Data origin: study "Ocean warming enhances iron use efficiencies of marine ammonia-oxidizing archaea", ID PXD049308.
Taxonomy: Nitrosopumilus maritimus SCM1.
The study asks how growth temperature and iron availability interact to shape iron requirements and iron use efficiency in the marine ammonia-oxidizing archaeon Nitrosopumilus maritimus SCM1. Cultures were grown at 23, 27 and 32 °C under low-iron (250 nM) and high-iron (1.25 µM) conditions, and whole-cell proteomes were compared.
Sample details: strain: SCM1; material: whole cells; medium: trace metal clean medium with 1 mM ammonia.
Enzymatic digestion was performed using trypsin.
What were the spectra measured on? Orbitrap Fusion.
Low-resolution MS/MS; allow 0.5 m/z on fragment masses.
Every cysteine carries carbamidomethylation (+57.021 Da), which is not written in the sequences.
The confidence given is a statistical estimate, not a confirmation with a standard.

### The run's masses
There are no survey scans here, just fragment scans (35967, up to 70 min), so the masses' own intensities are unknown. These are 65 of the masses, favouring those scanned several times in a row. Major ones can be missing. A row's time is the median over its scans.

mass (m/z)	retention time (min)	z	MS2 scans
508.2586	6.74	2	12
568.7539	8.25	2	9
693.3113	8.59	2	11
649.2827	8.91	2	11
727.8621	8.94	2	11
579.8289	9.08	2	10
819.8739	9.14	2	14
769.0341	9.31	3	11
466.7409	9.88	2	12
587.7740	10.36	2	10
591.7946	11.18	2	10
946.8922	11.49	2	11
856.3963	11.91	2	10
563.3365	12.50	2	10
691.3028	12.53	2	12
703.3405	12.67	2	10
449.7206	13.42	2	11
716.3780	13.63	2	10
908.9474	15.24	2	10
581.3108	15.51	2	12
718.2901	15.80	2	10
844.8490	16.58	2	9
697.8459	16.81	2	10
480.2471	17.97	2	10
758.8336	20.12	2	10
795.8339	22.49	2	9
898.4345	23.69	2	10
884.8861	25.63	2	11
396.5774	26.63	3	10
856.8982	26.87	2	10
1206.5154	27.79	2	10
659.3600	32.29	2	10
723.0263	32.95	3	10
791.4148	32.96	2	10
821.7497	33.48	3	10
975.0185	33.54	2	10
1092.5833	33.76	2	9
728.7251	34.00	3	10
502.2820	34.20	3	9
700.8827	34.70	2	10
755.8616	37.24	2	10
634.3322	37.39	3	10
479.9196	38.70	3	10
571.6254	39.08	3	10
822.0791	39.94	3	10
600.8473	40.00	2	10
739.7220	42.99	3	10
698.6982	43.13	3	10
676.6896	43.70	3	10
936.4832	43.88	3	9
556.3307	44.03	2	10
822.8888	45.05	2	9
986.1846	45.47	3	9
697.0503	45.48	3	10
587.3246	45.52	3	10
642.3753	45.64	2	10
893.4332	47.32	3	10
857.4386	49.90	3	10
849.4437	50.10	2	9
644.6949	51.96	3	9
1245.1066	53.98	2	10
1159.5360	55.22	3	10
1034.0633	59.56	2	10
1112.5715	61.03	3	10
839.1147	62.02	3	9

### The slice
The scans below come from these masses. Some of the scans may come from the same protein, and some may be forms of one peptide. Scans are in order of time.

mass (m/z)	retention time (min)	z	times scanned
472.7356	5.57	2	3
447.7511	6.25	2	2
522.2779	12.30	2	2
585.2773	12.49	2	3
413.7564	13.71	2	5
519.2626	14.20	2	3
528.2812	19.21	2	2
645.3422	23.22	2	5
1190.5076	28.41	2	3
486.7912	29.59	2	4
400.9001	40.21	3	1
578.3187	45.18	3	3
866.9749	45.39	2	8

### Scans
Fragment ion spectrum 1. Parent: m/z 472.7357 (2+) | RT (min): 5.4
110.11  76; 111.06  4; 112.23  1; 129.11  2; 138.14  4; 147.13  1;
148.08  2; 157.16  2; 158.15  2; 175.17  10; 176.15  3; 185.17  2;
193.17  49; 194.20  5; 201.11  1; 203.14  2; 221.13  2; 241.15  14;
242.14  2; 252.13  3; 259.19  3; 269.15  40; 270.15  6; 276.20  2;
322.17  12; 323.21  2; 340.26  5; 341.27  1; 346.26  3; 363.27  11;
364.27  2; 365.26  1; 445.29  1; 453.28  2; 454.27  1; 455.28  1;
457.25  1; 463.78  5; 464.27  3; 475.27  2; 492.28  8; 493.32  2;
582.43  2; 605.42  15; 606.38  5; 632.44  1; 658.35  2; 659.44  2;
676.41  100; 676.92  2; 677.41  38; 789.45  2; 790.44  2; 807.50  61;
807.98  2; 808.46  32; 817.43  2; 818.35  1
Interpreted peaks: 175.17: y1, 363.27: y3, 492.28: y4, 605.42: y5, 676.41: y6, 807.50: y7, 269.15: b2, 340.26: b3, 453.28: b4, 158.15: y1-NH3, 259.19: y2-NH3, 346.26: y3-NH3, 659.44: y6-NH3, 252.13: b2-NH3, 322.17: b3-H2O, 241.15: a2, 463.78: parent-H2O^2, 364.27: y3+i, 493.32: y4+i, 606.38: y5+i
Peptide call: HMAIESTR
Probability: 99%
From: Ribosomal protein L16 (Nmar_0449, A9A5E6)

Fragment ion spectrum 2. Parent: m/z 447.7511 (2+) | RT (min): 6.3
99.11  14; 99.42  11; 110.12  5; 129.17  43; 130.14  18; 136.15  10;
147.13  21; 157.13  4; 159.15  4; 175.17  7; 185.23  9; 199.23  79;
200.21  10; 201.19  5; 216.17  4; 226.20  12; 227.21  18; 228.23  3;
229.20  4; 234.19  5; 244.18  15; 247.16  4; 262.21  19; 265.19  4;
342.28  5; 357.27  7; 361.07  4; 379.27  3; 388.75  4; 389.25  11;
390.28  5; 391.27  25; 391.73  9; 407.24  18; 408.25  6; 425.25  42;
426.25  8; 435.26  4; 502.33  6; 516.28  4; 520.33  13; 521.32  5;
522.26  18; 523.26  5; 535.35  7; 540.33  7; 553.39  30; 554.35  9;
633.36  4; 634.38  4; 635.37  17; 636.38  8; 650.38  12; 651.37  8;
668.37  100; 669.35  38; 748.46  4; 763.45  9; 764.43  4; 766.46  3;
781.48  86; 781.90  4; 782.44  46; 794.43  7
Interpreted peaks: 147.13: y1, 262.21: y2, 425.25: y3, 553.39: y4, 668.37: y5, 781.48: y6, 391.27: y6^2, 227.21: b2, 342.28: b3, 633.36: b5, 748.46: b6, 129.17: y1-H2O, 244.18: y2-H2O, 407.24: y3-H2O, 535.35: y4-H2O, 650.38: y5-H2O, 763.45: y6-H2O, 199.23: a2, 136.15: immonium Y, 426.25: y3+i, 554.35: y4+i, 669.35: y5+i
Peptide call: ILDKYDK
Probability: 99%
From: Phosphonate ABC transporter, periplasmic phosphonate-binding protein (Nmar_0875, A9A1D6)

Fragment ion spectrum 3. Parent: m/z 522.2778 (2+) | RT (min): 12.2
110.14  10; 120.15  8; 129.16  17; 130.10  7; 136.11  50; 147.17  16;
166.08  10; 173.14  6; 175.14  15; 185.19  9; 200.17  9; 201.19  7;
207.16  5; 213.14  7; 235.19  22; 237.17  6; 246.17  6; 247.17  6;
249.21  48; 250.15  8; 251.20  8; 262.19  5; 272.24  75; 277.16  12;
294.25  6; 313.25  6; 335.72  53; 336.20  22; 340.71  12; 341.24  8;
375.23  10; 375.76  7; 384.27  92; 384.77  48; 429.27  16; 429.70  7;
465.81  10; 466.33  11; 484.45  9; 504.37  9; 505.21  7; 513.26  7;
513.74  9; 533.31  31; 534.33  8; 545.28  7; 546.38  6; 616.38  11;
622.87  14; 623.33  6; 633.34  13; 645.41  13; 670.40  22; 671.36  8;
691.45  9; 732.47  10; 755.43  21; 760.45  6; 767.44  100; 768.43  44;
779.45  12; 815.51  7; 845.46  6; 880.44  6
Interpreted peaks: 175.14: y1, 533.31: y4, 670.40: y5, 335.72: y5^2, 767.44: y6, 384.27: y6^2, 465.81: y7^2, 277.16: b2, 249.21: a2, 513.26: parent-H2O^2, 110.14: immonium H, 136.11: immonium Y, 534.33: y4+i, 671.36: y5+i, 768.43: y6+i
Peptide call: IYPHNMLR
Probability: 99%
From: Ribosomal protein L16 (Nmar_0449, A9A5E6)

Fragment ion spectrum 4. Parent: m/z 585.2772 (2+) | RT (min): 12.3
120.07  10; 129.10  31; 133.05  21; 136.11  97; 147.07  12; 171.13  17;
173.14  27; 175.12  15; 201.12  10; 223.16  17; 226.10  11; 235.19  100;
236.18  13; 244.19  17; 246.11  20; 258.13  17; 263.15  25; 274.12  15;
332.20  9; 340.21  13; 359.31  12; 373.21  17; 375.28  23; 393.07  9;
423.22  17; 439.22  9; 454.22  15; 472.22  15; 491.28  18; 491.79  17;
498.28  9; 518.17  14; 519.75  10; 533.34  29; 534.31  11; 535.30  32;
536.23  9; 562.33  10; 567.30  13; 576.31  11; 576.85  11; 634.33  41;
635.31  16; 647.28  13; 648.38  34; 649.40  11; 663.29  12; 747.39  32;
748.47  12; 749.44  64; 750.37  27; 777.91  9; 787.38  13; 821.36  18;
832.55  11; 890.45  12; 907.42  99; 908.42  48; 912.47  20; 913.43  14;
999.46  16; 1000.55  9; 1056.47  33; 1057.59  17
Interpreted peaks: 147.07: y1, 375.28: y3, 535.30: y4, 634.33: y5, 747.39: y6, 907.42: y7, 454.22: y7^2, 263.15: b2, 423.22: b3, 129.10: y1-H2O, 244.19: y2-NH3, 890.45: y7-NH3, 235.19: a2, 518.17: b4-H2O or y4-NH3, 576.31: parent-H2O^2, 748.47: y6+i, 908.42: y7+i
Peptide call: YVCLVCNNK
Probability: 99%
From: Uncharacterized protein (Nmar_0716, A9A4C3)

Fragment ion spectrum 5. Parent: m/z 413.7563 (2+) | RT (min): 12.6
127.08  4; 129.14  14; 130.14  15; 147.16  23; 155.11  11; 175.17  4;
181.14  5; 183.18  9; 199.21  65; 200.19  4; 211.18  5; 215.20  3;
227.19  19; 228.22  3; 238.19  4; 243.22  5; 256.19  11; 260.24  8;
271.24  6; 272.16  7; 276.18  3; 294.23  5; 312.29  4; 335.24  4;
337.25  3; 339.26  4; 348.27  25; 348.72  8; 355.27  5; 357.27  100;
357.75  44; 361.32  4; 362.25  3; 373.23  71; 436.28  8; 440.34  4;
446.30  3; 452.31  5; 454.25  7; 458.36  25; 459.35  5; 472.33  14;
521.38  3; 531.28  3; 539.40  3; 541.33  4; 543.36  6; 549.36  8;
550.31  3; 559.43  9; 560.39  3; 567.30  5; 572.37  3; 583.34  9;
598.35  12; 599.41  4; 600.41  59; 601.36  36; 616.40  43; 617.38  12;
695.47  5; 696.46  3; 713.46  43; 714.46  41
Interpreted peaks: 147.16: y1, 260.24: y2, 361.32: y3, 458.36: y4, 559.43: y5, 616.40: y6, 713.46: y7, 357.27: y7^2, 211.18: b2, 567.30: b6, 129.14: y1-H2O, 130.14: y1-NH3, 243.22: y2-NH3, 440.34: y4-H2O, 541.33: y5-H2O, 598.35: y6-H2O, 695.47: y7-H2O, 348.27: y7-H2O^2, 549.36: b6-H2O, 183.18: a2, 539.40: a6, 459.35: y4+i, 550.31: b6-H2O+i, 560.39: y5+i, 617.38: y6+i
Peptide call: LPGTPTIK
Probability: 99%
From: Ribosomal protein L16 (Nmar_0449, A9A5E6)

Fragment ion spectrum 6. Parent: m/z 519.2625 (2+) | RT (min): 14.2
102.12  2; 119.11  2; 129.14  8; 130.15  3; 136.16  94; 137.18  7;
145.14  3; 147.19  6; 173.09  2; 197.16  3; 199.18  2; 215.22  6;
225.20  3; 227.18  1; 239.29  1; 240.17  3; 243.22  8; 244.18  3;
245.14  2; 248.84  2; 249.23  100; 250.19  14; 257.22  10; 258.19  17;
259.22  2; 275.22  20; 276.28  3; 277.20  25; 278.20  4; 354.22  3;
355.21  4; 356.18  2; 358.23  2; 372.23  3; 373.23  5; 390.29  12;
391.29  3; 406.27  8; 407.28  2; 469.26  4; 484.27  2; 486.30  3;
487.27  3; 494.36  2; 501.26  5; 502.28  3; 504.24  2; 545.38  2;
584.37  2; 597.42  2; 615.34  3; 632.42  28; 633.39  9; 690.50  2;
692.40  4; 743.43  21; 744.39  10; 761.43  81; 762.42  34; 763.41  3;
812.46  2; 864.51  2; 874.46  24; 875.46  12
Interpreted peaks: 147.19: y1, 275.22: y2, 390.29: y3, 632.42: y5, 761.43: y6, 874.46: y7, 277.20: b2, 406.27: b3, 763.41: b6, 129.14: y1-H2O, 257.22: y2-H2O, 258.19: y2-NH3, 373.23: y3-NH3, 615.34: y5-NH3, 743.43: y6-H2O, 249.23: a2, 391.29: y3+i, 407.28: b3+i, 633.39: y5+i, 762.42: y6+i, 875.46: y7+i
Peptide call: YLELEDQK
Probability: 99%
From: Phosphonate ABC transporter, periplasmic phosphonate-binding protein (Nmar_0875, A9A1D6)

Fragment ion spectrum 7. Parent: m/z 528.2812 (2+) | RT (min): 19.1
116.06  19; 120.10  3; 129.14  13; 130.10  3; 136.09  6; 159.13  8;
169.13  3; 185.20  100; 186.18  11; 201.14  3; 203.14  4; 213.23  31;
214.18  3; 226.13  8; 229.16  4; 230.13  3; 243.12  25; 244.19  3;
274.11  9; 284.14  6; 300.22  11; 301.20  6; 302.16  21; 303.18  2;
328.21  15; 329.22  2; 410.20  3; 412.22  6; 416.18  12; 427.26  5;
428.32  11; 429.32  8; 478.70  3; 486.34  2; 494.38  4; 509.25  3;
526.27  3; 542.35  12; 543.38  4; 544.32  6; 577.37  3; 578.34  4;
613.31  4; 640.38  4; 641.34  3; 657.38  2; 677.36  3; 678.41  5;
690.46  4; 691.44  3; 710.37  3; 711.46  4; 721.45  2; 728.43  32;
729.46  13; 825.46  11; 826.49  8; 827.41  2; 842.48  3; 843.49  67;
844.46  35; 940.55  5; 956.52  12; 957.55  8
Interpreted peaks: 116.06: y1, 203.14: y2, 428.32: y4, 542.35: y5, 728.43: y6, 843.49: y7, 956.52: y8, 213.23: b2, 328.21: b3, 940.55: b8, 410.20: y4-H2O, 710.37: y6-H2O, 711.46: y6-NH3, 825.46: y7-H2O, 185.20: a2, 486.34: a4, 300.22: y3 or a3, 159.13: immonium W, 543.38: y5+i, 729.46: y6+i, 844.46: y7+i, 957.55: y8+i
Peptide call: VLDWNKPSP
Probability: 99%
From: Ribosomal protein L16 (Nmar_0449, A9A5E6)

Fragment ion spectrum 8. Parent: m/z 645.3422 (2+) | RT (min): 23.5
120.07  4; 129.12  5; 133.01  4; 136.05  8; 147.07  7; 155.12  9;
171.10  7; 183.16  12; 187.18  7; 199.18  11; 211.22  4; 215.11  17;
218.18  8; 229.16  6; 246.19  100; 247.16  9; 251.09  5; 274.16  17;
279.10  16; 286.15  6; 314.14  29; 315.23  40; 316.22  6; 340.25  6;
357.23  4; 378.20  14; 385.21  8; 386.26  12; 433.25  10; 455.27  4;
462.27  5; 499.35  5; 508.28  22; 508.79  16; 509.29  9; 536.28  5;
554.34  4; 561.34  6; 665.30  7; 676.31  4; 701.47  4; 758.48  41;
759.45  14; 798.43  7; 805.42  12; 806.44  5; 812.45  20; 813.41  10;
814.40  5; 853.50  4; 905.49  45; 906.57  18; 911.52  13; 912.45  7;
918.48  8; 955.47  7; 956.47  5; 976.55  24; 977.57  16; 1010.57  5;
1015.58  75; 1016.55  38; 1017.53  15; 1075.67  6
Interpreted peaks: 147.07: y1, 218.18: y2, 315.23: y3, 386.26: y4, 499.35: y5, 701.47: y7, 758.48: y8, 905.49: y9, 976.55: y10, 1075.67: y11, 215.11: b2, 314.14: b3, 385.21: b4, 676.31: b7, 129.12: y1-H2O, 187.18: a2, 286.15: a3, 357.23: a4, 561.34: a6, 120.07: immonium F, 759.45: y8+i, 906.57: y9+i, 977.57: y10+i
Peptide call: VDVAFGSDIAPAK
Probability: 99%
From: Phosphonate ABC transporter, periplasmic phosphonate-binding protein (Nmar_0875, A9A1D6)

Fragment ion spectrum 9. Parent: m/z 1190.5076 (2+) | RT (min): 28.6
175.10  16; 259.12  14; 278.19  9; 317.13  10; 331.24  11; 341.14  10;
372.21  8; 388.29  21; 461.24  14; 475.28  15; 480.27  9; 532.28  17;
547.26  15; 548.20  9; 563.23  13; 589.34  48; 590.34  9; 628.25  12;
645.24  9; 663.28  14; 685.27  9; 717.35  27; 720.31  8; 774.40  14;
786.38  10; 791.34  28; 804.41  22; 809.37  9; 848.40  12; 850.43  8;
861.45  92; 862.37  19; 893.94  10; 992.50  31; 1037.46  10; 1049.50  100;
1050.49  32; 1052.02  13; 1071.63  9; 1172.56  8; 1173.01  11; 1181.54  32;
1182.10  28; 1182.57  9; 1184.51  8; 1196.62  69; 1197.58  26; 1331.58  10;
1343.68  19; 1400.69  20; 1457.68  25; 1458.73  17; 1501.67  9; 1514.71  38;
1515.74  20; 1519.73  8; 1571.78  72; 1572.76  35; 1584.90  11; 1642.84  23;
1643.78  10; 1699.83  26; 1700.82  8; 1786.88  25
Interpreted peaks: 175.10: y1, 331.24: y3, 388.29: y4, 475.28: y5, 532.28: y6, 589.34: y7, 717.35: y8, 804.41: y9, 861.45: y10, 992.50: y11, 1049.50: y12, 1196.62: y13, 1343.68: y14, 1400.69: y15, 1457.68: y16, 1514.71: y17, 1571.78: y18, 1642.84: y19, 1699.83: y20, 850.43: y20^2, 1786.88: y21, 893.94: y21^2, 1052.02: y25^2, 278.19: b3, 809.37: b10, 1037.46: b14, 1184.51: b15, 1331.58: b16, 1519.73: b18, 317.13: b4-H2O, 461.24: b6-H2O, 663.28: b8-H2O, 720.31: b9-H2O, 791.34: b10-H2O, 848.40: b11-H2O, 1501.67: b18-H2O, 786.38: y9-H2O or y18^2, 1181.54: parent-H2O^2, 590.34: y7+i, 862.37: y10+i, 1050.49: y12+i, 1197.58: y13+i, 1458.73: y16+i, 1515.74: y17+i, 1572.76: y18+i, 1643.78: y19+i, 1700.82: y20+i
Peptide call: GGYGGSDSGAGGGGFFGMGSQGGSGGVR
Probability: 99%
From: Uncharacterized protein (Nmar_0716, A9A4C3)

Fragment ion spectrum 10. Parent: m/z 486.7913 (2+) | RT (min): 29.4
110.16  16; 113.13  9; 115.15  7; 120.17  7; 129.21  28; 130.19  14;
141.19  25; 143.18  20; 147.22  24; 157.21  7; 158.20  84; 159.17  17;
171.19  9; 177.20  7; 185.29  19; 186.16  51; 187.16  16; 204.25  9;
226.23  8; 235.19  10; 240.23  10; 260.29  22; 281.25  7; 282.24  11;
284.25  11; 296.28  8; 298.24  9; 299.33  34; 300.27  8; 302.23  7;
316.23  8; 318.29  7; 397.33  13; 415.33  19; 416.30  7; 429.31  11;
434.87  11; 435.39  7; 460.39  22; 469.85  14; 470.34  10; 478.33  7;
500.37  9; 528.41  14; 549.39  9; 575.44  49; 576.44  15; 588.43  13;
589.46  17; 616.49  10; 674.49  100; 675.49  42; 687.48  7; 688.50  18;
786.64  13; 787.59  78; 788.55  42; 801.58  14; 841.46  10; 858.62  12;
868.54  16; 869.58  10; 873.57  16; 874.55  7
Interpreted peaks: 147.22: y1, 260.29: y2, 460.39: y4, 575.44: y5, 674.49: y6, 787.59: y7, 858.62: y8, 186.16: b2, 299.33: b3, 129.21: y1-H2O, 281.25: b3-H2O, 282.24: b3-NH3, 158.20: a2, 576.44: y5+i, 675.49: y6+i, 788.55: y7+i
Peptide call: NALVDSLIK
Probability: 99%
From: Phosphonate ABC transporter, periplasmic phosphonate-binding protein (Nmar_0875, A9A1D6)

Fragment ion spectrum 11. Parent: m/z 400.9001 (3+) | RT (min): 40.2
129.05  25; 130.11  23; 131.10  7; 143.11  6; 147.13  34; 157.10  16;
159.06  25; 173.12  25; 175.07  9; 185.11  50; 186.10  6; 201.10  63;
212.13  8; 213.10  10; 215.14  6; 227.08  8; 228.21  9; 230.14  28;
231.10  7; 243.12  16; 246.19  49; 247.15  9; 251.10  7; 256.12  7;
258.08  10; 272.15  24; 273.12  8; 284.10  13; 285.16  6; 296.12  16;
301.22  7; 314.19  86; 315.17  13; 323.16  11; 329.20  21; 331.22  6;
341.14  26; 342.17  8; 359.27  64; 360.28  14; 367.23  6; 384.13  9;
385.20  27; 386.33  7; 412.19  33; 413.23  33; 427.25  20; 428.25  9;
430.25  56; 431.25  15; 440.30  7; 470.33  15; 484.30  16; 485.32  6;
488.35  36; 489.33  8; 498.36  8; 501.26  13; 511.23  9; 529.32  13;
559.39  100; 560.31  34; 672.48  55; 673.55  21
Interpreted peaks: 147.13: y1, 246.19: y2, 359.27: y3, 488.35: y4, 559.39: y5, 672.48: y6, 159.06: b2, 230.14: b3, 430.25: b5, 529.32: b6, 228.21: y2-H2O, 470.33: y4-H2O, 212.13: b3-H2O, 341.14: b4-H2O, 412.19: b5-H2O, 256.12: b6-H2O^2, 331.22: a4, 360.28: y3+i, 431.25: b5+i, 489.33: y4+i, 560.31: y5+i, 673.55: y6+i
Peptide call: TGAEAVLAELVK
Probability: 99%
From: Phosphonate ABC transporter, periplasmic phosphonate-binding protein (Nmar_0875, A9A1D6)

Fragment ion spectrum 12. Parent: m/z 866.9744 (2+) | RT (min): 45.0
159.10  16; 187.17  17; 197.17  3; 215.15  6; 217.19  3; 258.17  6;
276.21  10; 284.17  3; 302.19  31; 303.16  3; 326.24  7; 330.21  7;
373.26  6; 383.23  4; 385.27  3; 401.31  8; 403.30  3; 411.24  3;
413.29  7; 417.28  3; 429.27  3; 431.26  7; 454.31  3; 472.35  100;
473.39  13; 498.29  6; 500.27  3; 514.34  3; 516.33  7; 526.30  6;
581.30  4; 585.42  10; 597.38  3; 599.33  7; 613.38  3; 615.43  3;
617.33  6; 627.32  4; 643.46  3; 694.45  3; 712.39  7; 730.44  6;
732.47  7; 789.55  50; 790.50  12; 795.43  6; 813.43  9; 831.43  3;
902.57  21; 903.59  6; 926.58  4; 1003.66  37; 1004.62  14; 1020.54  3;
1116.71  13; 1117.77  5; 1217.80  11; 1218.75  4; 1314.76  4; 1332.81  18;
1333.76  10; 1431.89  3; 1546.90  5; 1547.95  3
Interpreted peaks: 276.21: y2, 472.35: y4, 585.42: y5, 732.47: y6, 789.55: y7, 902.57: y8, 1003.66: y9, 1116.71: y10, 1217.80: y11, 1332.81: y12, 1431.89: y13, 1546.90: y14, 187.17: b2, 302.19: b3, 401.31: b4, 516.33: b5, 617.33: b6, 730.44: b7, 831.43: b8, 258.17: y2-H2O, 454.31: y4-H2O, 1314.76: y12-H2O, 284.17: b3-H2O, 383.23: b4-H2O, 498.29: b5-H2O, 599.33: b6-H2O, 712.39: b7-H2O, 813.43: b8-H2O, 926.58: b9-H2O, 159.10: a2, 373.26: a4, 473.39: y4+i, 790.50: y7+i, 903.59: y8+i, 1004.62: y9+i, 1117.77: y10+i, 1218.75: y11+i, 1333.76: y12+i, 1547.95: y14+i
Peptide call: SVDVDTLTIGFIPVEK
Probability: 99%
From: Phosphonate ABC transporter, periplasmic phosphonate-binding protein (Nmar_0875, A9A1D6)

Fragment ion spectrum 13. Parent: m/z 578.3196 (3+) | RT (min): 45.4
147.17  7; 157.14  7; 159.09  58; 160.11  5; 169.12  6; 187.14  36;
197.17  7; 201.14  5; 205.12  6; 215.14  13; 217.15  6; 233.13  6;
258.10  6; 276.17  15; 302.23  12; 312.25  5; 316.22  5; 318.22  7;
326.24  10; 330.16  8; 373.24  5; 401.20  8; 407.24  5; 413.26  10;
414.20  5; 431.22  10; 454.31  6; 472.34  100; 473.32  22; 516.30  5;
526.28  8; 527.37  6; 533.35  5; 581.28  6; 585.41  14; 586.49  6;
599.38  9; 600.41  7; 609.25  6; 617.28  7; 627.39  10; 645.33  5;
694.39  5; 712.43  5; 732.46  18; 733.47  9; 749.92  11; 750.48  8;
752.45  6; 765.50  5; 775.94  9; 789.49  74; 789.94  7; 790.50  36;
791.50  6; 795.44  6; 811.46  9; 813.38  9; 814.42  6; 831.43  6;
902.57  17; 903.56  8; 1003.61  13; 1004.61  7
Same neutral mass as scan 12, in a different charge state and at about the same time. Shared peaks include scan 12's b8, y2, y4, y5, y6, y7, y8 and y9.
Interpreted peaks: 147.17: y1, 276.17: y2, 472.34: y4, 585.41: y5, 732.46: y6, 789.49: y7, 902.57: y8, 1003.61: y9, 187.14: b2, 302.23: b3, 401.20: b4, 516.30: b5, 617.28: b6, 831.43: b8, 454.31: y4-H2O, 169.12: b2-H2O, 599.38: b6-H2O, 712.43: b7-H2O, 813.38: b8-H2O, 407.24: b8-H2O^2, 159.09: a2, 373.24: a4, 473.32: y4+i, 586.49: y5+i, 733.47: y6+i, 814.42: b8-H2O+i, 903.56: y8+i, 1004.61: y9+i
Peptide call: SVDVDTLTIGFIPVEK
Probability: 99%
From: Phosphonate ABC transporter, periplasmic phosphonate-binding protein (Nmar_0875, A9A1D6)

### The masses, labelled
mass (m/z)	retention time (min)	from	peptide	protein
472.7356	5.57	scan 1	HMAIESTR	Ribosomal protein L16 (A9A5E6)
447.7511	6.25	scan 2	ILDKYDK	Phosphonate ABC transporter, periplasmic phosphonate-binding protein (A9A1D6)
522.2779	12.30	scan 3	IYPHNMLR	Ribosomal protein L16 (A9A5E6)
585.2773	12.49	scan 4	YVCLVCNNK	Uncharacterized protein (A9A4C3)
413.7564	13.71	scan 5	LPGTPTIK	Ribosomal protein L16 (A9A5E6)
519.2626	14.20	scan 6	YLELEDQK	Phosphonate ABC transporter, periplasmic phosphonate-binding protein (A9A1D6)
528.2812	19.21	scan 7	VLDWNKPSP	Ribosomal protein L16 (A9A5E6)
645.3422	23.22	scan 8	VDVAFGSDIAPAK	Phosphonate ABC transporter, periplasmic phosphonate-binding protein (A9A1D6)
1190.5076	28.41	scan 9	GGYGGSDSGAGGGGFFGMGSQGGSGGVR	Uncharacterized protein (A9A4C3)
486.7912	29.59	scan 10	NALVDSLIK	Phosphonate ABC transporter, periplasmic phosphonate-binding protein (A9A1D6)
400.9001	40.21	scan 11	TGAEAVLAELVK	Phosphonate ABC transporter, periplasmic phosphonate-binding protein (A9A1D6)
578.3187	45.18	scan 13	SVDVDTLTIGFIPVEK	Phosphonate ABC transporter, periplasmic phosphonate-binding protein (A9A1D6)
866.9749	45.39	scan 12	SVDVDTLTIGFIPVEK	Phosphonate ABC transporter, periplasmic phosphonate-binding protein (A9A1D6)

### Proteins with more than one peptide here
- Scans 1, 3, 5 and 7: 4 peptides of Ribosomal protein L16 (Nmar_0449, A9A5E6). These scans cover residues 55-62, 84-91 and 153-169 of its 169 residues.
- Scans 2, 6, 8, 10, 11, 12 and 13: 6 peptides of Phosphonate ABC transporter, periplasmic phosphonate-binding protein (Nmar_0875, A9A1D6). These scans cover residues 75-90, 150-161, 253-273, 301-309 and 354-360 of its 362 residues.
- Scans 4 and 9: 2 peptides of Uncharacterized protein (Nmar_0716, A9A4C3). These scans cover residues 33-69 of its 87 residues.